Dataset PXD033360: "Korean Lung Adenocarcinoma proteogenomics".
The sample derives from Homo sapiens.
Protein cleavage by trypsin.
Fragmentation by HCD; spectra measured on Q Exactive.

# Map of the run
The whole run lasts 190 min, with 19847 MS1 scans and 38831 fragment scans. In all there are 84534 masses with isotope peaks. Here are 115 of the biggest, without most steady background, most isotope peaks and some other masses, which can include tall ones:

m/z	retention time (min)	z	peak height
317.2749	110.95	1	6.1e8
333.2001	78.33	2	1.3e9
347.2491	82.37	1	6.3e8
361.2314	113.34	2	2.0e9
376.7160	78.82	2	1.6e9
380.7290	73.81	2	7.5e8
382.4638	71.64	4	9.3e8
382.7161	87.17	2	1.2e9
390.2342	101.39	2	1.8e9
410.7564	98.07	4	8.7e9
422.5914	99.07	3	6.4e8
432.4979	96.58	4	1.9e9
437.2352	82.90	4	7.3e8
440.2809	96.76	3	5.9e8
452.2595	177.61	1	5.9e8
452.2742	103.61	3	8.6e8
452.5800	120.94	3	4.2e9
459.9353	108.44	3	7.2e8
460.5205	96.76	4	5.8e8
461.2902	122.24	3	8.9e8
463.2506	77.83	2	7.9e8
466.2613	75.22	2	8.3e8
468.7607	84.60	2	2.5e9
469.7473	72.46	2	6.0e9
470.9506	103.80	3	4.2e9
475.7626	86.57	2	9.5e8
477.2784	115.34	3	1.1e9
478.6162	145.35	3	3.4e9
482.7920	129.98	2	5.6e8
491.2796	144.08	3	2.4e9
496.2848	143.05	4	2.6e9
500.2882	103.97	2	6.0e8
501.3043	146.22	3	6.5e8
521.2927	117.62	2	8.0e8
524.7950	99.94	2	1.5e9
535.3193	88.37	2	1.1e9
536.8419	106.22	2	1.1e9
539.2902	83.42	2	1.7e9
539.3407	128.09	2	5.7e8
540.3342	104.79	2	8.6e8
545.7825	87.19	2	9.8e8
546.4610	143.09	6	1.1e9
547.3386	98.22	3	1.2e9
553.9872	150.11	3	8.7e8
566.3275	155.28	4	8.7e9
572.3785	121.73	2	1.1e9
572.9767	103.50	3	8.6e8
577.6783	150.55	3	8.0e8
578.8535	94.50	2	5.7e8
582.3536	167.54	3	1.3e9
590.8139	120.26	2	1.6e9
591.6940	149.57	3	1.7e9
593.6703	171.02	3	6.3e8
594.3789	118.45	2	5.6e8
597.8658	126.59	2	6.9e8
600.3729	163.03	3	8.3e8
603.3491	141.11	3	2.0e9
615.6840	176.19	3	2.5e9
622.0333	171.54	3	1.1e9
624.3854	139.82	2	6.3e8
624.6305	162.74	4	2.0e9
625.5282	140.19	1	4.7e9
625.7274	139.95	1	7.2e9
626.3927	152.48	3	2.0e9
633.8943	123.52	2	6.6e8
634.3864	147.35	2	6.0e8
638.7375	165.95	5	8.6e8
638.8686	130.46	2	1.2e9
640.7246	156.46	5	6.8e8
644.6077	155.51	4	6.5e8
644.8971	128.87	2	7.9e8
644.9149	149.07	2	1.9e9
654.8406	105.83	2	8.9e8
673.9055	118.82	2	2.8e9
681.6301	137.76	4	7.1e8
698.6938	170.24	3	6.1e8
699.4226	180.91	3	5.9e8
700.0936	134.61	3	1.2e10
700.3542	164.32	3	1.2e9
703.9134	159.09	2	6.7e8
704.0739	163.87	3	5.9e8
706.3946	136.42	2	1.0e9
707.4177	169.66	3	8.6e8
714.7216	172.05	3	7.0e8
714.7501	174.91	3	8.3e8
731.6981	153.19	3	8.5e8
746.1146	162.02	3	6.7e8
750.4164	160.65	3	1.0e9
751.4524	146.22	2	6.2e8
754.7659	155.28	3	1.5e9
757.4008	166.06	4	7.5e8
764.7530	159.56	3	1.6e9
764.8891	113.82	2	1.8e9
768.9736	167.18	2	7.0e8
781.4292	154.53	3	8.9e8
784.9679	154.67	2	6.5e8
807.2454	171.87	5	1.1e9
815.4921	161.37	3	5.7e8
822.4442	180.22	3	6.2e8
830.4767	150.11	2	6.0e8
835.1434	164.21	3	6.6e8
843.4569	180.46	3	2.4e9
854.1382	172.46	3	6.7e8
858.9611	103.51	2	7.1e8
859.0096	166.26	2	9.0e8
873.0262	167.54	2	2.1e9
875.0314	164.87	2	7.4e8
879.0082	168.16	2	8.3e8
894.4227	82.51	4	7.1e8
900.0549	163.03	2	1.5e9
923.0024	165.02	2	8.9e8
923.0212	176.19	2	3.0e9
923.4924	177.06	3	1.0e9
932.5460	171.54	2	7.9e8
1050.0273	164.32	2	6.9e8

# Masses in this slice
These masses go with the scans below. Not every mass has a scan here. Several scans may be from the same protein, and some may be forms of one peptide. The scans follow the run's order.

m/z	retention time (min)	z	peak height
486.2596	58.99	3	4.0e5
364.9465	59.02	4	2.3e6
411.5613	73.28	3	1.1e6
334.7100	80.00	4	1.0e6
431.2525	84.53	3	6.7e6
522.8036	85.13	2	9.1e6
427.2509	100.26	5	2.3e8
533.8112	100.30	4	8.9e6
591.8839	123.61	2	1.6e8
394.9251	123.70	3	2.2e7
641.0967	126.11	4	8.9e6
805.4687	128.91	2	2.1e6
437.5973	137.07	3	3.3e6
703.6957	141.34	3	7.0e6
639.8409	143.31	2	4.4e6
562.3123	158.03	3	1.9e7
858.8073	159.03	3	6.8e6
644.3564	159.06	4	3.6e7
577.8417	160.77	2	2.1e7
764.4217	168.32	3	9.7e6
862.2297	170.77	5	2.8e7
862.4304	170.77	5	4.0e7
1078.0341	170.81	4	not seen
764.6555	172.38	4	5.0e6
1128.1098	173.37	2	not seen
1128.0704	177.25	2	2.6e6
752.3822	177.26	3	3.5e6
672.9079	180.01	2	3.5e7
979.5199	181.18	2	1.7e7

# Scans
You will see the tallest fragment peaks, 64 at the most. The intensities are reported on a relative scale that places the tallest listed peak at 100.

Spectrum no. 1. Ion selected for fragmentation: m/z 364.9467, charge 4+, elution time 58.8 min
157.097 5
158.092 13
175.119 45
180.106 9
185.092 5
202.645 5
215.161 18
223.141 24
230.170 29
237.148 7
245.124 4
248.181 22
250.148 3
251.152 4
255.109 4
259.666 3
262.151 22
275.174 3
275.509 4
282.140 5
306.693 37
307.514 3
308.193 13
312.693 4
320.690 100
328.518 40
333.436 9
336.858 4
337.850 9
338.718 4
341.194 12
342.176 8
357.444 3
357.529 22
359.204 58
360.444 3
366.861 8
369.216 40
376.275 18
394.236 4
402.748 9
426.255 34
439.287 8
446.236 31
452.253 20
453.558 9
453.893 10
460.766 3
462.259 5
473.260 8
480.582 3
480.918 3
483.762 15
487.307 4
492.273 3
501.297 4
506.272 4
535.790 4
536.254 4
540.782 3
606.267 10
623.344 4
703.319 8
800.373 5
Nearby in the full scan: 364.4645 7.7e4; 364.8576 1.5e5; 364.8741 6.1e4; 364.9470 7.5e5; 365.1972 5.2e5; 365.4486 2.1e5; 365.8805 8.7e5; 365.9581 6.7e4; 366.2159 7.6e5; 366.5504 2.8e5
Peptide: [+229.1629]-RDRPPC[+57.0215]SPSR (very strong, 99%)
Source protein: Polypyrimidine tract-binding protein 3 (PTBP3, O95758)
Fragment assignments:
- int(SP-CO), 157.097
- y1-NH3+, 158.092
- y1+, 175.119
- y3++, 180.106
- int(SP), 185.092
- cleaved tag, 230.170
- y2-NH3+, 245.124
- b2++, 251.152
- y2+, 262.151
- b3-NH3++, 320.690
- b6+++, 337.850
- y3-H2O+, 341.194
- y3-NH3+, 342.176
- y3+, 359.204
- prec-H2O++++, 360.444
- b7+++, 366.861
- b4-NH3++, 369.216
- b5++, 426.255
- y4+, 446.236
- b2+, 501.297
- b6++, 506.272
- y9++, 536.254
- b7-H2O++, 540.782
- y5+, 606.267
- y6+, 703.319
- y7+, 800.373

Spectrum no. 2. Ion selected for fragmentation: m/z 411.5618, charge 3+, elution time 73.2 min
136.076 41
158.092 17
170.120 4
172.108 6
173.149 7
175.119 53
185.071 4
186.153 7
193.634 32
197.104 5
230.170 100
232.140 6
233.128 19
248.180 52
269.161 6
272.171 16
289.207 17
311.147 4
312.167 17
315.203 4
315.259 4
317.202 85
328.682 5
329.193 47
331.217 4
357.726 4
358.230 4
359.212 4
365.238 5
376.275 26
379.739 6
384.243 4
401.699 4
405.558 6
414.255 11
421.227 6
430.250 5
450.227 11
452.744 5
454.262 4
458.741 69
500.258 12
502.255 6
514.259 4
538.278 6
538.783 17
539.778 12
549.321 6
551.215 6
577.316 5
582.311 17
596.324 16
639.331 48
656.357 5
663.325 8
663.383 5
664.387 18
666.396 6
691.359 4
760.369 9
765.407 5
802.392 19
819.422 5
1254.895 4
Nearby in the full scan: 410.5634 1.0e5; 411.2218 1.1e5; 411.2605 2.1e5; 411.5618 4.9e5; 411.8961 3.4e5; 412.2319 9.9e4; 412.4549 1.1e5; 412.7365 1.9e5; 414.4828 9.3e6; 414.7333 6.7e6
Peptide: [+229.1629]-SPYGGGRPGR (very strong, 99%)
Source protein: Small ribosomal subunit protein uS4 (RPS9, P46781)
Fragment assignments:
- imm. Y, 136.076
- y1-NH3+, 158.092
- y1+, 175.119
- cleaved tag, 230.170
- y2+, 232.140
- a1+, 289.207
- y3-NH3+, 312.167
- b1+, 317.202
- y7++, 328.682
- y3+, 329.193
- y8-NH3++, 401.699
- prec-H2O+++, 405.558
- b2+, 414.255
- y9-NH3++, 450.227
- b7++, 452.744
- y9++, 458.741
- a3+, 549.321
- b3+, 577.316
- y6-NH3+, 582.311
- y7-NH3+, 639.331
- y7+, 656.357
- b5+, 691.359
- y8-NH3+, 802.392
- y8+, 819.422

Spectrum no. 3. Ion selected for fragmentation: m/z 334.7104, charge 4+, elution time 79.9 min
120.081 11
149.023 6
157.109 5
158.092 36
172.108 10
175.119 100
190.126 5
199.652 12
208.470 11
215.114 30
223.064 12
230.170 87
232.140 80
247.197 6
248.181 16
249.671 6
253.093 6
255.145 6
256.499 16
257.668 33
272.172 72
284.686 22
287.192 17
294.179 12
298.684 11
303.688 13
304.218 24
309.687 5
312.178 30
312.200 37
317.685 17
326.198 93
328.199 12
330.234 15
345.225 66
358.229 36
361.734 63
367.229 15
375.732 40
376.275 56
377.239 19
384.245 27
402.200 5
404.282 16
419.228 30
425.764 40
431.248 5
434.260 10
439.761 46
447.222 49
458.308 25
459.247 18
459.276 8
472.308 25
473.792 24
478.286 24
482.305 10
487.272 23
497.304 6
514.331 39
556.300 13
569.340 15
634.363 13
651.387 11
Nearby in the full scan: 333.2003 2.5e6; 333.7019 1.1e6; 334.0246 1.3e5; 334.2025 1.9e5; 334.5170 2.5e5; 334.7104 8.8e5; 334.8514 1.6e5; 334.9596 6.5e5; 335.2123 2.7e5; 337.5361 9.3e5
Peptide: [+229.1629]-QRHVQLLGR (very strong, 99%)
Source protein: Cytoplasmic FMR1-interacting protein 1 (CYFIP1, Q7L576) (or a close relative)
Fragment assignments:
- y1-H2O+, 157.109
- y1-NH3+, 158.092
- y1+, 175.119
- y2-NH3+, 215.114
- cleaved tag, 230.170
- y2+, 232.140
- b2++, 257.668
- b3-NH3++, 317.685
- b3++, 326.198
- y3-NH3+, 328.199
- a1+, 330.234
- y3+, 345.225
- b1+, 358.229
- b4++, 375.732
- b5-NH3++, 431.248
- b5++, 439.761
- y4+, 458.308
- b2-NH3+, 497.304
- b2+, 514.331
- y5-NH3+, 569.340
- b3-NH3+, 634.363
- b3+, 651.387

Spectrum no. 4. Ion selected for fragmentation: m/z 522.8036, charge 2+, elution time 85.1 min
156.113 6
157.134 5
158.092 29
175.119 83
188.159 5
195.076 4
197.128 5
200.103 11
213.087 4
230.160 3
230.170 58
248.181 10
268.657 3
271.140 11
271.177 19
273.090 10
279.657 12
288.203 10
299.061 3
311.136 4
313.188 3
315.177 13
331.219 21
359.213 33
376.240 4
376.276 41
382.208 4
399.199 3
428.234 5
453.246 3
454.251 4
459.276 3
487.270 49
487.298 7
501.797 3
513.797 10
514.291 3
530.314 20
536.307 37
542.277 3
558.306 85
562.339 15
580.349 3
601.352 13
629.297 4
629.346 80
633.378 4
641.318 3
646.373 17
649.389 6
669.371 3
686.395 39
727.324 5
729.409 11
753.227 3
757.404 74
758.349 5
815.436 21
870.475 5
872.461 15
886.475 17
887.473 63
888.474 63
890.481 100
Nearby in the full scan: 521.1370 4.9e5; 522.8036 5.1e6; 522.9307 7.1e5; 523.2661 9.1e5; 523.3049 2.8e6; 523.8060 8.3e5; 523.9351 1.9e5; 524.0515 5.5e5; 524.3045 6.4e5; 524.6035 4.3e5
Peptide: [+229.1629]-EQAAQIR (strong, 90%); else [+229.1629]-EQAAQLR (very weak, 5%)
The I/L forms fit the peaks equally well.
Source protein: Calcium-dependent secretion activator 2 (CADPS2, Q86UW7) (or a close relative)
Fragment assignments (best match):
- y1-NH3+, 158.092
- y1+, 175.119
- int(QA), 200.103
- cleaved tag, 230.170
- int(QAA), 271.140
- y2-NH3+, 271.177
- y2+, 288.203
- int(AQI), 313.188
- a1+, 331.219
- b1+, 359.213
- int(QAAQ), 399.199
- a2+, 459.276
- b2+, 487.270
- y4+, 487.298
- prec-H2O++, 513.797
- prec-NH3++, 514.291
- a3+, 530.314
- b3+, 558.306
- a4+, 601.352
- b4+, 629.346
- y6-NH3+, 669.371
- y6+, 686.395
- a5+, 729.409
- b5+, 757.404

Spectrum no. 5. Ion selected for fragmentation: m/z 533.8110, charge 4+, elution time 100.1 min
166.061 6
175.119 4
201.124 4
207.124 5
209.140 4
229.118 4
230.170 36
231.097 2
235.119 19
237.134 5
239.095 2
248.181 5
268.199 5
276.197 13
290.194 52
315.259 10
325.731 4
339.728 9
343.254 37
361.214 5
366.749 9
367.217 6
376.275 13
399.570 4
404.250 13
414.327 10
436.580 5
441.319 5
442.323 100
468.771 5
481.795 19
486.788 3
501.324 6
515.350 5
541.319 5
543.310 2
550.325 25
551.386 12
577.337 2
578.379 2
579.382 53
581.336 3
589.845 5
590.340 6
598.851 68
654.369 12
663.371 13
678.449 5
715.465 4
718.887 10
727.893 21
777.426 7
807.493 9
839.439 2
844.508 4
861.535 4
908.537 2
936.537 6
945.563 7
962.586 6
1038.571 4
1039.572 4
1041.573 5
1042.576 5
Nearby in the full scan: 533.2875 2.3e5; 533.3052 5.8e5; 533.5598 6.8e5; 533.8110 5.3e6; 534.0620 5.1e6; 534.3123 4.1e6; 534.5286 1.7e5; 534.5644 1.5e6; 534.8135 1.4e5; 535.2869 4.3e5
Peptide: [+229.1629]-LVHVEEPHTETVRK[+229.1629] (very strong, 99%)
Source protein: Alpha-2-macroglobulin (A2M, P01023)
Fragment assignments:
- int(TV), 201.124
- int(PH-CO), 207.124
- int(VH-CO), 209.140
- int(VE), 229.118
- cleaved tag, 230.170
- int(TE), 231.097
- int(PH), 235.119
- int(VH), 237.134
- b3++, 290.194
- a1+, 315.259
- b4++, 339.728
- b1+, 343.254
- y4++, 366.749
- y7+++, 367.217
- y1+, 376.275
- y8+++, 399.570
- b5++, 404.250
- a2+, 414.327
- b2+, 442.323
- b6++, 468.771
- y6++, 481.795
- y2-NH3+, 515.350
- y7-H2O++, 541.319
- y7++, 550.325
- a3+, 551.386
- b3+, 579.382
- y8-H2O++, 589.845
- y8-NH3++, 590.340
- y8++, 598.851
- y9-H2O++, 654.369
- y9++, 663.371
- b4+, 678.449
- y4-NH3+, 715.465
- y10-H2O++, 718.887
- y10++, 727.893
- y11++, 777.426
- b5+, 807.493
- y5-NH3+, 844.508
- y5+, 861.535
- a6+, 908.537
- b6+, 936.537
- y6-NH3+, 945.563
- y6+, 962.586

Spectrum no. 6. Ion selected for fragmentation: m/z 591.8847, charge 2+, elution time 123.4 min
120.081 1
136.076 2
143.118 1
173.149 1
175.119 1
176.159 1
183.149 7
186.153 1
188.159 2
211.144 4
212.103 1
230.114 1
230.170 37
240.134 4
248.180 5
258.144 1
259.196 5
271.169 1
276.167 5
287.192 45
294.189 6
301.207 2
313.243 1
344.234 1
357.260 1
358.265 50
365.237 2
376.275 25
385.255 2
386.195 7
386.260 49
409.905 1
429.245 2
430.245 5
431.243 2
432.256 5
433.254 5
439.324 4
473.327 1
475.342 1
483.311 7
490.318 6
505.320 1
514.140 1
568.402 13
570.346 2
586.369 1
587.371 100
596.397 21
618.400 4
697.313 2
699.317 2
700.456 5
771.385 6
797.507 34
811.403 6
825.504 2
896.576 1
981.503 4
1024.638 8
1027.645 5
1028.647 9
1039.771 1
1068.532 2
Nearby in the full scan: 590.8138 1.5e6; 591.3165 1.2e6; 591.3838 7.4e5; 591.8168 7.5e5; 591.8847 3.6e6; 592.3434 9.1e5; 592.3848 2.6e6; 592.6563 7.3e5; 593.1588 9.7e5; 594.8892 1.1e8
Peptide: [+229.1629]-GVPIPNK[+229.1629] (very strong, 99%)
Source protein: Alpha-2-macroglobulin (A2M, P01023) (or a close relative)
Fragment assignments:
- int(PI-CO), 183.149
- int(PI), 211.144
- int(PN), 212.103
- cleaved tag, 230.170
- a1+, 259.196
- b1+, 287.192
- a2+, 358.265
- y1+, 376.275
- b2+, 386.260
- b3+, 483.311
- y2+, 490.318
- a4+, 568.402
- y3-NH3+, 570.346
- y3+, 587.371
- b4+, 596.397
- y4+, 700.456
- y5+, 797.507
- y6+, 896.576

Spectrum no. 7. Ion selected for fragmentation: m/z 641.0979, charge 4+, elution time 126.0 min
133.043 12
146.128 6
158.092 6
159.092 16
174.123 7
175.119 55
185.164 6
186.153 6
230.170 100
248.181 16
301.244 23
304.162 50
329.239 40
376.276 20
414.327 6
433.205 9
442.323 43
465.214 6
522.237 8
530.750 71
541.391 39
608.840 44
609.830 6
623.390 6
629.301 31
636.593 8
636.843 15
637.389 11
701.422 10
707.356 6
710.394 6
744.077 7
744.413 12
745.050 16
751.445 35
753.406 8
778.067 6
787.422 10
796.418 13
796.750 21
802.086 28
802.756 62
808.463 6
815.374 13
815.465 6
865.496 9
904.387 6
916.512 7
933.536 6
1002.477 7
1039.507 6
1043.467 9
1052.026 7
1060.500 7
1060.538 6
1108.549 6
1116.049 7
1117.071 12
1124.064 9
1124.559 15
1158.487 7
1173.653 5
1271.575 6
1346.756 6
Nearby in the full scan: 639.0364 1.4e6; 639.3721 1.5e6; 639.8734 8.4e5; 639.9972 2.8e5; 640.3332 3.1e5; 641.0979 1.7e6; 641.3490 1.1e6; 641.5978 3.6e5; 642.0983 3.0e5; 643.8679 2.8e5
Peptide: [+229.1629]-VIVC[+57.0215]NTK[+229.1629]LDNNWGREER (very strong, 99%)
Source protein: Galectin-3 (LGALS3, P17931)
Fragment assignments:
- imm. C(cam), 133.043
- y1-NH3+, 158.092
- imm. W, 159.092
- y1+, 175.119
- cleaved tag, 230.170
- a1+, 301.244
- y2+, 304.162
- b1+, 329.239
- a2+, 414.327
- y3+, 433.205
- b2+, 442.323
- y7-NH3++, 465.214
- y8-NH3++, 522.237
- y8++, 530.750
- b3+, 541.391
- y5-NH3+, 629.301
- prec-H2O++++, 636.593
- prec-NH3++++, 636.843
- b7++, 637.389
- b4+, 701.422
- y15+++, 707.356
- b14+++, 710.394
- y16+++, 745.050
- b9++, 751.445
- b15+++, 753.406
- b16+++, 796.418
- b16+++ 13C, 796.750
- b10++, 808.463
- y6-NH3+, 815.374
- b5+, 815.465
- b6+, 916.512
- y14-NH3++, 1002.477
- y8-NH3+, 1043.467
- y15-NH3++, 1052.026
- y8+, 1060.500
- y15++, 1060.538
- y16-NH3++, 1108.549
- y16++, 1117.071
- y9-NH3+, 1158.487
- y10-NH3+, 1271.575

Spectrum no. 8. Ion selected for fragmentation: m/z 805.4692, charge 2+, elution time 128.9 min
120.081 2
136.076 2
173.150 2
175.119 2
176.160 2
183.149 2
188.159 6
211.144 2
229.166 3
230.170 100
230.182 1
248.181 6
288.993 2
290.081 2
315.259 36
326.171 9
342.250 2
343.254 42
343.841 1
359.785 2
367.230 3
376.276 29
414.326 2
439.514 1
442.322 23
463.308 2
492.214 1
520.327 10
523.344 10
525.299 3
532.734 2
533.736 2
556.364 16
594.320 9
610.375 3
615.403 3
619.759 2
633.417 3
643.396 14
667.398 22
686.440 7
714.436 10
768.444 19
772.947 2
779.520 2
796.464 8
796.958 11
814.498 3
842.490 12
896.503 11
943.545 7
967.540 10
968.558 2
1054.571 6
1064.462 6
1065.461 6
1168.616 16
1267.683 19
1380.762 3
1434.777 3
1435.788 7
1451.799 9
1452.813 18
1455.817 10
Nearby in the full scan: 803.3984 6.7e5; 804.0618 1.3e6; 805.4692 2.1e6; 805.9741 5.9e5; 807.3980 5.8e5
Peptide: [+229.1629]-IVNSAQTGSFK[+229.1629] (very strong, 99%)
Source protein: ATP synthase F(0) complex subunit g, mitochondrial (ATP5MG, O75964)
Fragment assignments:
- imm. F, 120.081
- cleaved tag, 230.170
- a1+, 315.259
- b1+, 343.254
- y1+, 376.276
- a2+, 414.326
- b2+, 442.322
- y2+, 523.344
- b3+, 556.364
- y3+, 610.375
- a4+, 615.403
- b4+, 643.396
- y4+, 667.398
- a5+, 686.440
- b5+, 714.436
- y5+, 768.444
- prec-H2O++, 796.464
- prec-NH3++, 796.958
- a6+, 814.498
- b6+, 842.490
- y6+, 896.503
- b7+, 943.545
- y7+, 967.540
- y8+, 1054.571
- y9+, 1168.616
- y10+, 1267.683

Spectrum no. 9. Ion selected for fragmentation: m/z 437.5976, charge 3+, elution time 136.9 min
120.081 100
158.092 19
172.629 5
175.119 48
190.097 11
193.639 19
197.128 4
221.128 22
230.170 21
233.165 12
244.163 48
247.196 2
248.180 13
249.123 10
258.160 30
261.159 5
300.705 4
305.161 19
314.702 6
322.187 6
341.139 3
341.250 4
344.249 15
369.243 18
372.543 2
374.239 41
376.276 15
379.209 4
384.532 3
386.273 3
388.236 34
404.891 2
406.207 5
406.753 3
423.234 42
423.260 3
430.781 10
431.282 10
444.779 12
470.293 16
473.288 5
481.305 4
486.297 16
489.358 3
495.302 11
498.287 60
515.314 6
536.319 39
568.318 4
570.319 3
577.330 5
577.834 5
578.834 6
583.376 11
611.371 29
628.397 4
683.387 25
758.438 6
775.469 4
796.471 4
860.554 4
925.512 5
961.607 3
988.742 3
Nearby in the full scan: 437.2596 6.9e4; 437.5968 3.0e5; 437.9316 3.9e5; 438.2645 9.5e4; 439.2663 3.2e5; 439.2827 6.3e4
Peptide: [+229.1629]-REIFITFR (very strong, 99%)
Source protein: DnaJ homolog subfamily A member 3, mitochondrial (DNAJA3, Q96EY1)
Fragment assignments:
- imm. F, 120.081
- y1-NH3+, 158.092
- y1+, 175.119
- b1++, 193.639
- int(TF-CO), 221.128
- cleaved tag, 230.170
- int(IF-CO), 233.165
- int(TF), 249.123
- b2++, 258.160
- int(IF), 261.159
- y2-NH3+, 305.161
- b3++, 314.702
- y2+, 322.187
- b1+, 386.273
- b4++, 388.236
- y3-NH3+, 406.207
- y3+, 423.234
- b5++, 444.779
- b6-H2O++, 486.297
- b6++, 495.302
- b2-NH3+, 498.287
- b2+, 515.314
- y4+, 536.319
- b3-NH3+, 611.371
- b3+, 628.397
- y5+, 683.387
- b4-NH3+, 758.438
- b4+, 775.469
- y6+, 796.471
- y7+, 925.512

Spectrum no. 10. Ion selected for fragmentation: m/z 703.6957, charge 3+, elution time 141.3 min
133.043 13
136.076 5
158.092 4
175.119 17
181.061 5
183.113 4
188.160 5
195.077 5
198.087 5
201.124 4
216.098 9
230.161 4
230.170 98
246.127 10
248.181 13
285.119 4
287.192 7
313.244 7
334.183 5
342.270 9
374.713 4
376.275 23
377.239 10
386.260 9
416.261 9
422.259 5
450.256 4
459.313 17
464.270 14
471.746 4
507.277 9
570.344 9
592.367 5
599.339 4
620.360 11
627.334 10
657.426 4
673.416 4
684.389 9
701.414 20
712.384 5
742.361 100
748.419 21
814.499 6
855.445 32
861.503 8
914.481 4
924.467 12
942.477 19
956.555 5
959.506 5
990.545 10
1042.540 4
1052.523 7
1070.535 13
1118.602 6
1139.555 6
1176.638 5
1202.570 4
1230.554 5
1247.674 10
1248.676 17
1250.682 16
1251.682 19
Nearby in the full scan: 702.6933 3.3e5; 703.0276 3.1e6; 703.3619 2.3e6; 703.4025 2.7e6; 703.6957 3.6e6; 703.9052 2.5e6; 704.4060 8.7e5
Peptide: [+229.1629]-FSYDLSQC[+57.0215]INQM[+15.9949]K[+229.1629] via the M+1 peak (strong, 90%)
Source protein: Golgi membrane protein 1 (GOLM1, Q8NBJ4)
Fragment assignments:
- imm. C(cam), 133.043
- imm. Y, 136.076
- cleaved tag, 230.170
- y1+, 376.275
- b1+, 377.239
- y2-CH4SO+, 459.313
- b2+, 464.270
- a3+, 599.339
- b3+, 627.334
- y4-CH4SO+, 701.414
- b4+, 742.361
- y5-CH4SO+, 814.499
- b5+, 855.445
- a6+, 914.481
- b6-H2O+, 924.467
- b6+, 942.477
- a7+, 1042.540
- b7-H2O+, 1052.523
- b7+, 1070.535

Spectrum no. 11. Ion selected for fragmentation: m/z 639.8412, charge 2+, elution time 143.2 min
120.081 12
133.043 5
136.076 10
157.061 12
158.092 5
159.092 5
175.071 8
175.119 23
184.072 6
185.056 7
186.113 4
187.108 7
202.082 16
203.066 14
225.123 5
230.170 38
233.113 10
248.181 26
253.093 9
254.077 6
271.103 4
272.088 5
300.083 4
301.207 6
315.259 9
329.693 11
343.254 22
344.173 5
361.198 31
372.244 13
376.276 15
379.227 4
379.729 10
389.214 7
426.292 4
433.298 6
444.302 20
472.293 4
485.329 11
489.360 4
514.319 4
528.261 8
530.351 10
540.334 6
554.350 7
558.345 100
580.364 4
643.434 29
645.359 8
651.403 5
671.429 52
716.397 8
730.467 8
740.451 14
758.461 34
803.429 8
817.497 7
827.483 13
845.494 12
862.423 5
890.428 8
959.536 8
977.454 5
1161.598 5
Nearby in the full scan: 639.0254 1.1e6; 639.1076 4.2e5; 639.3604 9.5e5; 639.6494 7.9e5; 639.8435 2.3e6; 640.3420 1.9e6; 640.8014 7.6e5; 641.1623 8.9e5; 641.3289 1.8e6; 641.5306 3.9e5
Peptide: [+229.1629]-LTNLSSNSDV (very strong, 99%)
Source protein: Trophoblast glycoprotein (TPBG, Q13641)
Fragment assignments:
- int(SS-H2O), 157.061
- int(SS), 175.071
- int(SN-H2O), 184.072
- int(SD-H2O), 185.056
- int(SN), 202.082
- int(SD), 203.066
- cleaved tag, 230.170
- y2+, 233.113
- a1+, 315.259
- b1+, 343.254
- b2-H2O+, 426.292
- b2+, 444.302
- a3+, 530.351
- b3-H2O+, 540.334
- b3+, 558.345
- a4+, 643.434
- b4+, 671.429
- a5+, 730.467
- b5-H2O+, 740.451
- b5+, 758.461
- a6+, 817.497
- b6-H2O+, 827.483
- b6+, 845.494
- b7+, 959.536
- b9+, 1161.598

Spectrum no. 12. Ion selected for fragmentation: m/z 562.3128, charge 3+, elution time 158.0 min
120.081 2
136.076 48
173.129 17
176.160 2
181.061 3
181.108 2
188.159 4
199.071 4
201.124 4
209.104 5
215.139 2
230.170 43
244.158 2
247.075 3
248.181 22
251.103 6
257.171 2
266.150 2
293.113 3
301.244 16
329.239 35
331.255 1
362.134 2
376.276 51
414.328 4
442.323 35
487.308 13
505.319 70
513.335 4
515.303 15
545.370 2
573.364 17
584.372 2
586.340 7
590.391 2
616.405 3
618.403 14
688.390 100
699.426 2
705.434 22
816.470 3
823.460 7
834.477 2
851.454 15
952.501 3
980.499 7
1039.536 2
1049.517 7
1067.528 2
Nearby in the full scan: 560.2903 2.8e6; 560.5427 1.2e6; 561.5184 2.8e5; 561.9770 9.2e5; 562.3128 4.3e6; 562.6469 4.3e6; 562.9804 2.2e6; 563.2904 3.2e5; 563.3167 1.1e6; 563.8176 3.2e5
Peptide: [+229.1629]-VIMDYESLEK[+229.1629] (very strong, 99%)
Source protein: Purine nucleoside phosphorylase (PNP, P00491)
Fragment assignments:
- imm. Y, 136.076
- int(SL-CO), 173.129
- int(SL), 201.124
- cleaved tag, 230.170
- y2-H2O++, 244.158
- int(MD), 247.075
- int(YE), 293.113
- a1+, 301.244
- b1+, 329.239
- y1+, 376.276
- a2+, 414.328
- b2+, 442.323
- y2-H2O+, 487.308
- y2+, 505.319
- a3+, 545.370
- b3+, 573.364
- y3+, 618.403
- b4+, 688.390
- y4+, 705.434
- y5-H2O+, 816.470
- a5+, 823.460
- y5+, 834.477
- b5+, 851.454
- a6+, 952.501
- b6+, 980.499
- a7+, 1039.536
- b7-H2O+, 1049.517
- b7+, 1067.528

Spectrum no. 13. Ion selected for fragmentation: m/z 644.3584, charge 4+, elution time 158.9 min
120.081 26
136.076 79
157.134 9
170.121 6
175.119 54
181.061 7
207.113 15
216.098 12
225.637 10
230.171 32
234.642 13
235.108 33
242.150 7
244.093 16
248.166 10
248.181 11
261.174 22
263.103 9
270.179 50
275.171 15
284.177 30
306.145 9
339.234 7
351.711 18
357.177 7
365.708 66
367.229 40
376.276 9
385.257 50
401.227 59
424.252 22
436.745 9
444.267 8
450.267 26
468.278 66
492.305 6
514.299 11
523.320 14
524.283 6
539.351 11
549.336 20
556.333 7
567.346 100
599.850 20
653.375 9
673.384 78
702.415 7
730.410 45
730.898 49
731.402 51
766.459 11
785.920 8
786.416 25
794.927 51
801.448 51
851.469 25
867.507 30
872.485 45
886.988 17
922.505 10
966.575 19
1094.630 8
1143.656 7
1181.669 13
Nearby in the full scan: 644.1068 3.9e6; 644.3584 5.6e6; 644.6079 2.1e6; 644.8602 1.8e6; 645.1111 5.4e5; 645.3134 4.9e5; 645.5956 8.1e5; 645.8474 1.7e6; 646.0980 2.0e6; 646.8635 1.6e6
Peptide: [+229.1629]-HTVYAALQDFSQVTLREPLR via the M+1 peak (very strong, 99%)
Source protein: Cytoplasmic FMR1-interacting protein 1 (CYFIP1, Q7L576)
Fragment assignments:
- imm. F, 120.081
- imm. Y, 136.076
- y1+, 175.119
- int(YA-CO), 207.113
- int(SQ), 216.098
- b2-H2O++, 225.637
- cleaved tag, 230.171
- b2++, 234.642
- int(YA), 235.108
- int(LQ), 242.150
- int(QD), 244.093
- int(DF), 263.103
- b3-H2O++, 275.171
- b3++, 284.177
- int(YAA), 306.145
- a1+, 339.234
- int(LQD), 357.177
- b4++, 365.708
- b1+, 367.229
- y3+, 385.257
- b5++, 401.227
- b6++, 436.745
- b2-H2O+, 450.267
- b2+, 468.278
- y8++, 492.305
- y4+, 514.299
- a3+, 539.351
- b3-H2O+, 549.336
- y9++, 556.333
- b3+, 567.346
- y10++, 599.850
- y5-NH3+, 653.375
- y11++, 673.384
- a4+, 702.415
- b4+, 730.410
- y12++, 730.898
- y12++ 13C, 731.402
- y6-NH3+, 766.459
- y13-H2O++, 785.920
- y13-NH3++, 786.416
- y13++, 794.927
- b5+, 801.448
- y14++, 851.469
- y7-NH3+, 867.507
- b6+, 872.485
- y15++, 886.988
- y16++, 922.505
- y8-NH3+, 966.575
- y9-NH3+, 1094.630
- y10-NH3+, 1181.669

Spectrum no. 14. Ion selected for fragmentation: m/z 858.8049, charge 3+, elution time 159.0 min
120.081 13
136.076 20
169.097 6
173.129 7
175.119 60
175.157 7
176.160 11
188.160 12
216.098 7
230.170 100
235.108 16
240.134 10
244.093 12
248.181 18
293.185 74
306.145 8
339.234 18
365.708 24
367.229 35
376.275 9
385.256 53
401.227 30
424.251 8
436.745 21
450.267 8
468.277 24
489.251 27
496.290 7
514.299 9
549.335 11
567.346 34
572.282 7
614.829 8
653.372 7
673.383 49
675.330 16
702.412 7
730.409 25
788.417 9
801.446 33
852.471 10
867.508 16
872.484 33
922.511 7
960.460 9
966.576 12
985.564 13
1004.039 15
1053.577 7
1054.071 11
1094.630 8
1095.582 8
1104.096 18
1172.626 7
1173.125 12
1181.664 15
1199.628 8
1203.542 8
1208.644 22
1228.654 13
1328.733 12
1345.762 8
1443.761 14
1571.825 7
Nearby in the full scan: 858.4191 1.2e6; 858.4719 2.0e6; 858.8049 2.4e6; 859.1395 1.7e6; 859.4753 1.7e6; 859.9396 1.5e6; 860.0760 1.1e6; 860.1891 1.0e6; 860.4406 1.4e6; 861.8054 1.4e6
Peptide: [+229.1629]-HTVYAALQDFSQVTLREPLR via the M+1 peak (very strong, 99%)
Source protein: Cytoplasmic FMR1-interacting protein 1 (CYFIP1, Q7L576)
Fragment assignments:
- imm. F, 120.081
- imm. Y, 136.076
- y1+, 175.119
- int(SQ), 216.098
- cleaved tag, 230.170
- int(YA), 235.108
- int(QD), 244.093
- int(YAA), 306.145
- a1+, 339.234
- b4++, 365.708
- b1+, 367.229
- y3+, 385.256
- b5++, 401.227
- b6++, 436.745
- b2-H2O+, 450.267
- b2+, 468.277
- y4-H2O+, 496.290
- y4+, 514.299
- b3-H2O+, 549.335
- b3+, 567.346
- b9++, 614.829
- y5-NH3+, 653.372
- y11++, 673.383
- a4+, 702.412
- b4+, 730.409
- b5+, 801.446
- prec-H2O+++, 852.471
- y7-NH3+, 867.508
- b6+, 872.484
- y16++, 922.511
- y8-NH3+, 966.576
- b7+, 985.564
- y17++, 1004.039
- y18++, 1053.577
- y18++ 13C, 1054.071
- y9-NH3+, 1094.630
- y19-NH3++, 1095.582
- y19++, 1104.096
- y10-NH3+, 1181.664
- b9+, 1228.654
- y11-NH3+, 1328.733
- y11+, 1345.762
- y12-NH3+, 1443.761
- y13-NH3+, 1571.825

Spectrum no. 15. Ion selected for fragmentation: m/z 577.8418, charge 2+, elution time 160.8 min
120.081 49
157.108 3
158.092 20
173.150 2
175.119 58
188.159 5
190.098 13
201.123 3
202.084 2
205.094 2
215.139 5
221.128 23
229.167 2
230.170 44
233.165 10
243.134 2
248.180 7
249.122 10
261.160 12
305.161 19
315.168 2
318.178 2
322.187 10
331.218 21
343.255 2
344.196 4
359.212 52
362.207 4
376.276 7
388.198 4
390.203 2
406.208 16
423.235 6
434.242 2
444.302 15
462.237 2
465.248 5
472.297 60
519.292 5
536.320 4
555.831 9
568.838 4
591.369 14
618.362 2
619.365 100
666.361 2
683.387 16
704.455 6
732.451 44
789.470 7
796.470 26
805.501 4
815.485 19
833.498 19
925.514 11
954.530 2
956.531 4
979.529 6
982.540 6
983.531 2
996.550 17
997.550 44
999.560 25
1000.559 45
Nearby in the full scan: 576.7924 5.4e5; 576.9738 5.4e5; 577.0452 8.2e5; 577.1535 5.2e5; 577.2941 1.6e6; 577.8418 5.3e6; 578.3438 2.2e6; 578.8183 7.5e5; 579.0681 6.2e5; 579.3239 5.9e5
Against scan 9, this peptide measures about 156.10 Da lighter. Shared peaks include scan 9's y1+, y2+, y3+, y4+, y5+ and y6+. Shifted by that mass: scan 9's b2+ to 359.212 (b1+ here), b3+ to 472.297 (b2+ here), b4+ to 619.365 (b3+ here).
Peptide: [+229.1629]-EIFITFR (very strong, 99%)
Source protein: DnaJ homolog subfamily A member 3, mitochondrial (DNAJA3, Q96EY1)
Fragment assignments:
- imm. F, 120.081
- y1-H2O+, 157.108
- y1-NH3+, 158.092
- y1+, 175.119
- int(IT), 215.139
- int(TF-CO), 221.128
- cleaved tag, 230.170
- int(IF-CO), 233.165
- int(TF), 249.122
- int(IF), 261.160
- y2-NH3+, 305.161
- y2+, 322.187
- a1+, 331.218
- int(FIT-H2O), 344.196
- b1+, 359.212
- int(FIT), 362.207
- y3-NH3+, 406.208
- y3+, 423.235
- a2+, 444.302
- b2+, 472.297
- y4-NH3+, 519.292
- y4+, 536.320
- prec-H2O++, 568.838
- a3+, 591.369
- b3+, 619.365
- y5-NH3+, 666.361
- y5+, 683.387
- a4+, 704.455
- b4+, 732.451
- y6+, 796.470
- a5+, 805.501
- b5-H2O+, 815.485
- b5+, 833.498

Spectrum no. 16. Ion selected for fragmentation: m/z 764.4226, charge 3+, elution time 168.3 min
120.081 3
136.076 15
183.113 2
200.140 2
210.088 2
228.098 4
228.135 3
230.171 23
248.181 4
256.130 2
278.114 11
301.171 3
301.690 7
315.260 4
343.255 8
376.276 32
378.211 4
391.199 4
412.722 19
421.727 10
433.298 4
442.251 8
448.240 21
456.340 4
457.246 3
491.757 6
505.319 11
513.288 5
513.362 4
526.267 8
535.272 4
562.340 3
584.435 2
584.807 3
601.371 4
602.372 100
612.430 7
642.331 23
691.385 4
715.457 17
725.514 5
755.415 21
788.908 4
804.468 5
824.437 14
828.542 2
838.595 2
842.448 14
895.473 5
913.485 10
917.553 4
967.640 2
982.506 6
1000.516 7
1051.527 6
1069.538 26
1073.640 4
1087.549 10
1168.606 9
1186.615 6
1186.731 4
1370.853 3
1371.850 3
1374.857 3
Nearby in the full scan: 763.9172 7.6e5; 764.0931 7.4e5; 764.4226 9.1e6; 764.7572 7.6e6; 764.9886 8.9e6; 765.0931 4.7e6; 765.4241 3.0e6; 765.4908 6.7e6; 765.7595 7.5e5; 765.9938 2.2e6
Peptide: [+229.1629]-PDAELSASSVYNLLPEK[+229.1629] (very strong, 99%)
Source protein: Alpha-2-macroglobulin (A2M, P01023)
Fragment assignments:
- imm. Y, 136.076
- int(NL-CO), 200.140
- int(NL), 228.135
- cleaved tag, 230.171
- int(YN), 278.114
- y3++, 301.690
- y1+, 376.276
- int(YNL), 391.199
- b2+, 442.251
- y2+, 505.319
- b3+, 513.288
- y3+, 602.372
- b4+, 642.331
- y4+, 715.457
- b5+, 755.415
- b6-H2O+, 824.437
- y5+, 828.542
- b6+, 842.448
- b7-H2O+, 895.473
- b7+, 913.485
- b8-H2O+, 982.506
- b8+, 1000.516
- b9-H2O+, 1069.538
- b9+, 1087.549
- b10-H2O+, 1168.606
- b10+, 1186.615

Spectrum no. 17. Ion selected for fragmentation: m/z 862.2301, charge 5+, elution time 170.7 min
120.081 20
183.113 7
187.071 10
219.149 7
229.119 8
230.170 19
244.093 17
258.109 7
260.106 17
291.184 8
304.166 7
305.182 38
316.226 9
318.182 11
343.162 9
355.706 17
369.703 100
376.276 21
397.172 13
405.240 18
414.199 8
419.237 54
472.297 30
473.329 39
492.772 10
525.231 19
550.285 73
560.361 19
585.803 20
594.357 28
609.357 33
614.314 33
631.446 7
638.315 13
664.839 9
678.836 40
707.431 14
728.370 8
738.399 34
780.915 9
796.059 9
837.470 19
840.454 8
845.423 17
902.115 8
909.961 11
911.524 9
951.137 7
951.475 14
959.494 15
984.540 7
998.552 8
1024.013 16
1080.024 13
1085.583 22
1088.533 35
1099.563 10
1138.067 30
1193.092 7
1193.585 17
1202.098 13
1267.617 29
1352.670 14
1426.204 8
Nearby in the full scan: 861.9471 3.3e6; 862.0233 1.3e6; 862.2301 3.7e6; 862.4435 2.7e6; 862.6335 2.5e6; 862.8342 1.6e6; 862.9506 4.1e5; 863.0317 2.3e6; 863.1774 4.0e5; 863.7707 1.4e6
Peptide: [+229.1629]-LEHEVFDAGEVFGIMQVEEVEEEEDEAAREVRK[+229.1629] via the M+1 peak (very strong, 99%)
Source protein: Tubulin--tyrosine ligase-like protein 12 (TTLL12, Q14166)
Fragment assignments:
- imm. F, 120.081
- int(DA), 187.071
- int(EV), 229.119
- cleaved tag, 230.170
- int(DAG), 244.093
- int(AGE), 258.109
- int(MQ), 260.106
- int(VFG), 304.166
- b3++, 305.182
- y3++, 316.226
- int(FGI), 318.182
- b4++, 369.703
- y1+, 376.276
- b5++, 419.237
- b2+, 472.297
- b6++, 492.772
- b7++, 550.285
- b8++, 585.803
- y8++, 594.357
- b3+, 609.357
- b9++, 614.314
- y3+, 631.446
- b10++, 678.836
- b11++, 728.370
- b4+, 738.399
- y11++, 780.915
- b5+, 837.470
- y21+++, 902.115
- y13++, 909.961
- y22+++, 951.137
- y22+++ 13C, 951.475
- y14++, 959.494
- b6+, 984.540
- y15++, 1024.013
- y16-NH3++, 1080.024
- y16++, 1088.533
- b7+, 1099.563
- y17++, 1138.067
- y18-H2O++, 1193.092
- y18-NH3++, 1193.585
- y18++, 1202.098
- y19++, 1267.617
- y21++, 1352.670
- y22++, 1426.204

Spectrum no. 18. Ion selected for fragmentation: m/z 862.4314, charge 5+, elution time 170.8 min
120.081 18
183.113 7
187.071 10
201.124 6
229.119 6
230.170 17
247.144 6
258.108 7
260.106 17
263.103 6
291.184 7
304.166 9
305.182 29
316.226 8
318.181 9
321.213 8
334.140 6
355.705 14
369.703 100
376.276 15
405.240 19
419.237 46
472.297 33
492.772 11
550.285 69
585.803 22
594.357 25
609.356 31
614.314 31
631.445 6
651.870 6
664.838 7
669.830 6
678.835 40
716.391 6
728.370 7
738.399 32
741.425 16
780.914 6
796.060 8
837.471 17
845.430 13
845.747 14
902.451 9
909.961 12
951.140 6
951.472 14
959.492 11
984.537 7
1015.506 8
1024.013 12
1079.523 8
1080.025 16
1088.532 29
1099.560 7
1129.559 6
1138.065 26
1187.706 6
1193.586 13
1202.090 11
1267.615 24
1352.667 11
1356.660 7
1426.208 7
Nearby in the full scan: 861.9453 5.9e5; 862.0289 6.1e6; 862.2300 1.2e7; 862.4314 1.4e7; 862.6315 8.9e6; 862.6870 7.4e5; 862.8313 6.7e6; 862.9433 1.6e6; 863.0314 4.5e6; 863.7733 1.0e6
Peptide: [+229.1629]-LEHEVFDAGEVFGIMQVEEVEEEEDEAAREVRK[+229.1629] via the M+2 peak (very strong, 99%)
Source protein: Tubulin--tyrosine ligase-like protein 12 (TTLL12, Q14166)
Fragment assignments:
- imm. F, 120.081
- int(DA), 187.071
- int(EV-CO), 201.124
- int(EV), 229.119
- cleaved tag, 230.170
- int(VF), 247.144
- int(AGE), 258.108
- int(MQ), 260.106
- int(FD), 263.103
- int(VFG), 304.166
- b3++, 305.182
- y3++, 316.226
- int(FGI), 318.181
- int(FDA), 334.140
- b4++, 369.703
- y1+, 376.276
- b5++, 419.237
- b2+, 472.297
- b6++, 492.772
- b7++, 550.285
- b8++, 585.803
- y8++, 594.357
- b3+, 609.356
- b9++, 614.314
- y3+, 631.445
- y9++, 651.870
- b10-H2O++, 669.830
- b10++, 678.835
- y10++, 716.391
- b11++, 728.370
- b4+, 738.399
- y11++, 780.914
- b5+, 837.471
- y12++, 845.430
- y13++, 909.961
- y22+++, 951.140
- y22+++ 13C, 951.472
- y14++, 959.492
- b6+, 984.537
- y15-NH3++, 1015.506
- y15++, 1024.013
- y16-H2O++, 1079.523
- y16-NH3++, 1080.025
- y16++, 1088.532
- b7+, 1099.560
- y17-NH3++, 1129.559
- y17++, 1138.065
- y8+, 1187.706
- y18-NH3++, 1193.586
- y18++, 1202.090
- y19++, 1267.615
- y21++, 1352.667
- b10+, 1356.660
- y22++, 1426.208

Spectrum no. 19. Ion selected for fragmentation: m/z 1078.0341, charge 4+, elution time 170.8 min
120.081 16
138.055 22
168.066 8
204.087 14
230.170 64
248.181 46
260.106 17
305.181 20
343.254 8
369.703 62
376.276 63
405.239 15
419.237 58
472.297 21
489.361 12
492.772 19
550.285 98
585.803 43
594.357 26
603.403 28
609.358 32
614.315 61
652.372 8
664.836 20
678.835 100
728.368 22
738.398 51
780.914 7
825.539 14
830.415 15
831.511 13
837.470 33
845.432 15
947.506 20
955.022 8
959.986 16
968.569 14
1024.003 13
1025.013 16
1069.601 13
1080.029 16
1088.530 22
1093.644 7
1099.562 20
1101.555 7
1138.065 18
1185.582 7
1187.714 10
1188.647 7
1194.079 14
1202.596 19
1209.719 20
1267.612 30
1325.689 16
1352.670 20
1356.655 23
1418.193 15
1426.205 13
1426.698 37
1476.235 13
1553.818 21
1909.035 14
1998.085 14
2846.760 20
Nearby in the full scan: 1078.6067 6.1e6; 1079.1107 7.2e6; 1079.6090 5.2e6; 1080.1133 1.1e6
Peptide: [+229.1629]-LEHEVFDAGEVFGIMQVEEVEEEEDEAAREVRK[+229.1629] via the M+3 peak (strong, 90%); else [+229.1629]-LEHEVFDAGEVFGIMQ[+0.9840]VEEVEEEEDEAAREVRK[+229.1629] via the M+2 peak (very weak, 10%)
A deamidated peptide is hard to tell from a heavier isotope of the unmodified one.
Source protein: Tubulin--tyrosine ligase-like protein 12 (TTLL12, Q14166)
Fragment assignments (best match):
- imm. F, 120.081
- cleaved tag, 230.170
- int(MQ), 260.106
- b3++, 305.181
- b1+, 343.254
- b4++, 369.703
- y1+, 376.276
- b5++, 419.237
- b2+, 472.297
- b6++, 492.772
- b7++, 550.285
- b8++, 585.803
- y8++, 594.357
- b3+, 609.358
- b9++, 614.315
- b10++, 678.835
- b11++, 728.368
- b4+, 738.398
- y11++, 780.914
- b13++, 830.415
- b5+, 837.470
- y12++, 845.432
- y15++, 1024.003
- y16-NH3++, 1080.029
- y16++, 1088.530
- b7+, 1099.562
- y17++, 1138.065
- y8+, 1187.714
- y19++, 1267.612
- y21++, 1352.670
- b10+, 1356.655
- y22++, 1426.205
- y22++ 13C, 1426.698

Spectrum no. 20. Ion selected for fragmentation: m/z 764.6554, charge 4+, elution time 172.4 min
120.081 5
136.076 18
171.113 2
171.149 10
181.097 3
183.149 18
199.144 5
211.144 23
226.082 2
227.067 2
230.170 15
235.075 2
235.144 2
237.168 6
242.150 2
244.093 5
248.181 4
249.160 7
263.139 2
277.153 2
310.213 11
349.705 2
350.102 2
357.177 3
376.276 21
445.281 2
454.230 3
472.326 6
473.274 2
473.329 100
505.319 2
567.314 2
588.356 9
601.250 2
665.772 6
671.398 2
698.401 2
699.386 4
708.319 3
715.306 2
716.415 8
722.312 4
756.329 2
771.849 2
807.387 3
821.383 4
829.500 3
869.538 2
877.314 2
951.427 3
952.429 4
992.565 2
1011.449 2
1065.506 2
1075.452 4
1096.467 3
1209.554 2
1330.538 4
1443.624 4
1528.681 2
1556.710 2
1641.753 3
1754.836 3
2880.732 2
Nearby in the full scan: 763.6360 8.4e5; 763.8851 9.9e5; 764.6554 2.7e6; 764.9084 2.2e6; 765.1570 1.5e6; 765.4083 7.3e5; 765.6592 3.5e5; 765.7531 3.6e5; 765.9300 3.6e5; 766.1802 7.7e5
Peptide: VVSM[+15.9949]DENFHPLNELIPLVYIQDPK[+229.1629] (strong, 90%)
Source protein: Alpha-2-macroglobulin (A2M, P01023)
Fragment assignments:
- imm. F, 120.081
- imm. Y, 136.076
- a2+, 171.149
- int(PL-CO), 183.149
- b2+, 199.144
- int(PL), 211.144
- int(EN-H2O), 226.082
- cleaved tag, 230.170
- int(SM[+15.9949]), 235.075
- int(VY-CO), 235.144
- y2++, 237.168
- int(IQ), 242.150
- int(EN), 244.093
- int(YI-CO), 249.160
- int(VY), 263.139
- int(YI), 277.153
- int(PLV), 310.213
- y4-H2O++, 349.705
- int(SM[+15.9949]D), 350.102
- int(LNE), 357.177
- y1+, 376.276
- int(PLNE), 454.230
- int(PLVY), 473.274
- y2+, 473.329
- int(PLNEL), 567.314
- y3+, 588.356
- y4-H2O+, 698.401
- y4-NH3+, 699.386
- y4+, 716.415
- b13-NH3++, 756.329
- b14++, 821.383
- y5+, 829.500
- y6+, 992.565
- b9-CH4SO+, 1011.449
- b9+, 1075.452
- b13+, 1528.681
- b14+, 1641.753
- b15+, 1754.836

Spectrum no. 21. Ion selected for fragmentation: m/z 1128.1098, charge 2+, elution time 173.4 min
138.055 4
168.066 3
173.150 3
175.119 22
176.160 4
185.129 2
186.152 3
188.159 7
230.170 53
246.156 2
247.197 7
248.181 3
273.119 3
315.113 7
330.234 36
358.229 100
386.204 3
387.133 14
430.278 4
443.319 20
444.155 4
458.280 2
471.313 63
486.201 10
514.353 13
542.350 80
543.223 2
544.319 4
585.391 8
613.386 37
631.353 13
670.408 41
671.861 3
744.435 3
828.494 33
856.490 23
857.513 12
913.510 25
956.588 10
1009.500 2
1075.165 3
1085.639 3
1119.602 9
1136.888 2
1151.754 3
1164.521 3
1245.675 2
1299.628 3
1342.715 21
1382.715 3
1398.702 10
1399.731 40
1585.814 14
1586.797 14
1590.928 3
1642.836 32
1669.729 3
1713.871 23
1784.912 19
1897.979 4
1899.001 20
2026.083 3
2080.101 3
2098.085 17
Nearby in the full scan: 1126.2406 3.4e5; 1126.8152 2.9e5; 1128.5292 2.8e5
Peptide: [+229.1629]-QLAAGWGPC[+57.0215]EVLLSNALAR (very strong, 99%)
Source protein: Lysosomal alpha-mannosidase (MAN2B1, O00754)
Fragment assignments:
- y1+, 175.119
- int(LA), 185.129
- cleaved tag, 230.170
- y2+, 246.156
- int(SNA), 273.119
- int(GPC[+57.0215]), 315.113
- a1+, 330.234
- b1+, 358.229
- int(LSNA), 386.204
- int(PC[+57.0215]E), 387.133
- y4+, 430.278
- a2+, 443.319
- int(GPC[+57.0215]E), 444.155
- b2+, 471.313
- int(PC[+57.0215]EV), 486.201
- a3+, 514.353
- b3+, 542.350
- y5+, 544.319
- a4+, 585.391
- b4+, 613.386
- y6+, 631.353
- b5+, 670.408
- y12++, 671.861
- y7+, 744.435
- a6+, 828.494
- b6+, 856.490
- y8+, 857.513
- b7+, 913.510
- y9+, 956.588
- y10+, 1085.639
- prec-NH3++, 1119.602
- b10+, 1299.628
- y12+, 1342.715
- y13-NH3+, 1382.715
- b11+, 1398.702
- y13+, 1399.731
- y14+, 1585.814
- y15+, 1642.836
- y16+, 1713.871
- y17+, 1784.912
- y18+, 1897.979

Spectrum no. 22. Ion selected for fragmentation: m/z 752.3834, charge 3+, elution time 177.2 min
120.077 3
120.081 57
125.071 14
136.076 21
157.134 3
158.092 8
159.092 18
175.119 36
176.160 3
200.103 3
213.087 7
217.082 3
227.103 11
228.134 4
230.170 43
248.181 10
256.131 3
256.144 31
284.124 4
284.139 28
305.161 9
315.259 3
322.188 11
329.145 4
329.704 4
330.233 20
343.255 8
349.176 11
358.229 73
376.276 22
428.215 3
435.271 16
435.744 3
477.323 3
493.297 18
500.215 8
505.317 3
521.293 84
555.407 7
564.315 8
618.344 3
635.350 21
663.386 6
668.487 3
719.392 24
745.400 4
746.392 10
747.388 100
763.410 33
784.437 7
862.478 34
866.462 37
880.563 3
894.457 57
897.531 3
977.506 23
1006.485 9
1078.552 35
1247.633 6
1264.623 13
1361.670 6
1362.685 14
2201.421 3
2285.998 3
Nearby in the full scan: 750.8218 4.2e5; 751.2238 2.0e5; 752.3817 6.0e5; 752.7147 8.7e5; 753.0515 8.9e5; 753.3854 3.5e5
Peptide: [+229.1629]-QYPEFPWTDVQAEIFR (very strong, 99%)
Source protein: Tubulin--tyrosine ligase-like protein 12 (TTLL12, Q14166)
Fragment assignments:
- imm. F, 120.081
- imm. Y, 136.076
- y1-NH3+, 158.092
- imm. W, 159.092
- y1+, 175.119
- int(QA), 200.103
- int(TD), 217.082
- int(PE), 227.103
- int(VQ), 228.134
- cleaved tag, 230.170
- int(PW-CO), 256.144
- int(PW), 284.139
- y2-NH3+, 305.161
- y2+, 322.188
- int(QAE), 329.145
- a1+, 330.233
- b1+, 358.229
- int(VQAE), 428.215
- y3+, 435.271
- a2+, 493.297
- int(PWTD), 500.215
- b2+, 521.293
- y4+, 564.315
- b3+, 618.344
- y5+, 635.350
- a4+, 719.392
- y6-H2O+, 745.400
- b4+, 747.388
- y6+, 763.410
- y7+, 862.478
- a5+, 866.462
- b5+, 894.457
- y8+, 977.506
- y9+, 1078.552
- y10+, 1264.623

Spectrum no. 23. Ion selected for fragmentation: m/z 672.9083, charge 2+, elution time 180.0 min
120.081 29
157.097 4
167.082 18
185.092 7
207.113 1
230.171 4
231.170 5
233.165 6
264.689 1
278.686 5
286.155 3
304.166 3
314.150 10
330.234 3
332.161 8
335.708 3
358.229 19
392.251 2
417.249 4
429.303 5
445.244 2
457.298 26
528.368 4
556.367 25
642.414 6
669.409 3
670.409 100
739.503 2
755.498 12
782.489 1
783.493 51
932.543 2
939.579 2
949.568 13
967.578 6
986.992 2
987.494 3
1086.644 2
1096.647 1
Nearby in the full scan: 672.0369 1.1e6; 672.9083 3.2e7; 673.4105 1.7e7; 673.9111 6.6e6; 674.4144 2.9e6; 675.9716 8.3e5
Peptide: [+229.1629]-QVVNIPSFIV (very strong, 99%)
Source protein: Small ribosomal subunit protein uS4 (RPS9, P46781)
Fragment assignments:
- imm. F, 120.081
- int(PS-CO), 157.097
- int(PS-H2O), 167.082
- int(PS), 185.092
- cleaved tag, 230.171
- y2+, 231.170
- int(PSF-H2O), 314.150
- a1+, 330.234
- int(PSF), 332.161
- b1+, 358.229
- a2+, 429.303
- int(IPSF), 445.244
- b2+, 457.298
- a3+, 528.368
- b3+, 556.367
- a4+, 642.414
- b4+, 670.409
- a5+, 755.498
- b5+, 783.493
- a7+, 939.579
- b7-H2O+, 949.568
- b7+, 967.578

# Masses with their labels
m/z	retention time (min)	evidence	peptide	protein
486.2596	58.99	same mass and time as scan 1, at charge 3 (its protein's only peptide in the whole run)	[+229.1629]-RDRPPC[+57.0215]SPSR	PTBP3 (rests on one peptide)
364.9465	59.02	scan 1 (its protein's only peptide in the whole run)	[+229.1629]-RDRPPC[+57.0215]SPSR	PTBP3 (rests on one peptide)
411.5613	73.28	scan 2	[+229.1629]-SPYGGGRPGR	RPS9
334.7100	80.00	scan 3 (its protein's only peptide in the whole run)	[+229.1629]-QRHVQLLGR	CYFIP1 (or a close relative) (rests on one peptide)
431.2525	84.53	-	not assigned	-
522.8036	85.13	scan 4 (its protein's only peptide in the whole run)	[+229.1629]-EQAAQIR	CADPS2 (or a close relative) (rests on one peptide)
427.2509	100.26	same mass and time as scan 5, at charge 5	[+229.1629]-LVHVEEPHTETVRK[+229.1629]	A2M
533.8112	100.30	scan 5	[+229.1629]-LVHVEEPHTETVRK[+229.1629]	A2M
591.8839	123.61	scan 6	[+229.1629]-GVPIPNK[+229.1629]	A2M (or a close relative)
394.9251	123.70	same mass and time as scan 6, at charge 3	[+229.1629]-GVPIPNK[+229.1629]	A2M (or a close relative)
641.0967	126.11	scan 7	[+229.1629]-VIVC[+57.0215]NTK[+229.1629]LDNNWGREER	LGALS3
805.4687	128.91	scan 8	[+229.1629]-IVNSAQTGSFK[+229.1629]	ATP5MG
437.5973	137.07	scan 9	[+229.1629]-REIFITFR	DNAJA3
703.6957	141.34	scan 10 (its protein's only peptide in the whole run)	[+229.1629]-FSYDLSQC[+57.0215]INQM[+15.9949]K[+229.1629] via the M+1 peak	GOLM1 (rests on one peptide)
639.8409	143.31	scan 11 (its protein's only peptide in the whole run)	[+229.1629]-LTNLSSNSDV	TPBG (rests on one peptide)
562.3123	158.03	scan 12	[+229.1629]-VIMDYESLEK[+229.1629]	PNP
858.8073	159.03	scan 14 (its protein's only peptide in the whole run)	[+229.1629]-HTVYAALQDFSQVTLREPLR via the M+1 peak	CYFIP1 (rests on one peptide)
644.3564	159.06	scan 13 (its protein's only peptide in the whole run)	[+229.1629]-HTVYAALQDFSQVTLREPLR via the M+1 peak	CYFIP1 (rests on one peptide)
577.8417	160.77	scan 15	[+229.1629]-EIFITFR	DNAJA3
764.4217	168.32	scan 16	[+229.1629]-PDAELSASSVYNLLPEK[+229.1629]	A2M
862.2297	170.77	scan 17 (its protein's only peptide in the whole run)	[+229.1629]-LEHEVFDAGEVFGIMQVEEVEEEEDEAAREVRK[+229.1629] via the M+1 peak	TTLL12 (rests on one peptide)
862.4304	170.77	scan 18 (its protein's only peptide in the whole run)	[+229.1629]-LEHEVFDAGEVFGIMQVEEVEEEEDEAAREVRK[+229.1629] via the M+2 peak	TTLL12 (rests on one peptide)
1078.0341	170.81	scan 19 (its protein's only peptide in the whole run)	[+229.1629]-LEHEVFDAGEVFGIMQVEEVEEEEDEAAREVRK[+229.1629] via the M+3 peak	TTLL12 (rests on one peptide)
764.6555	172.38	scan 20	VVSM[+15.9949]DENFHPLNELIPLVYIQDPK[+229.1629]	A2M
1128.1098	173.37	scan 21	[+229.1629]-QLAAGWGPC[+57.0215]EVLLSNALAR	MAN2B1
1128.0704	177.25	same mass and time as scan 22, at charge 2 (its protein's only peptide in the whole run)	[+229.1629]-QYPEFPWTDVQAEIFR	TTLL12 (rests on one peptide)
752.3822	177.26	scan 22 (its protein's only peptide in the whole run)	[+229.1629]-QYPEFPWTDVQAEIFR	TTLL12 (rests on one peptide)
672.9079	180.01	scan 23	[+229.1629]-QVVNIPSFIV	RPS9
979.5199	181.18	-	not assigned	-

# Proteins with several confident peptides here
- Scans 2 and 23: 2 peptides of Small ribosomal subunit protein uS4 (RPS9, P46781). These scans cover residues 140-149 and 163-172 of its 194 residues.
- Scans 3, 13 and 14: 2 peptides of Cytoplasmic FMR1-interacting protein 1 (CYFIP1, Q7L576). These scans cover residues 478-497 and 752-760 of its 1253 residues. 1 of the peptides could also come from a close relative.
- Scans 5, 6, 16 and 20: 4 peptides of Alpha-2-macroglobulin (A2M, P01023). These scans cover residues 148-171, 376-382, 609-625 and 720-733 of its 1474 residues. 1 of the peptides could also come from a close relative.
- Scans 9 and 15: 2 peptides of DnaJ homolog subfamily A member 3, mitochondrial (DNAJA3, Q96EY1). These scans cover residues 325-332 of its 480 residues.
- Scans 17, 18, 19 and 22: 2 peptides of Tubulin--tyrosine ligase-like protein 12 (TTLL12, Q14166). These scans cover residues 56-88 and 538-553 of its 644 residues.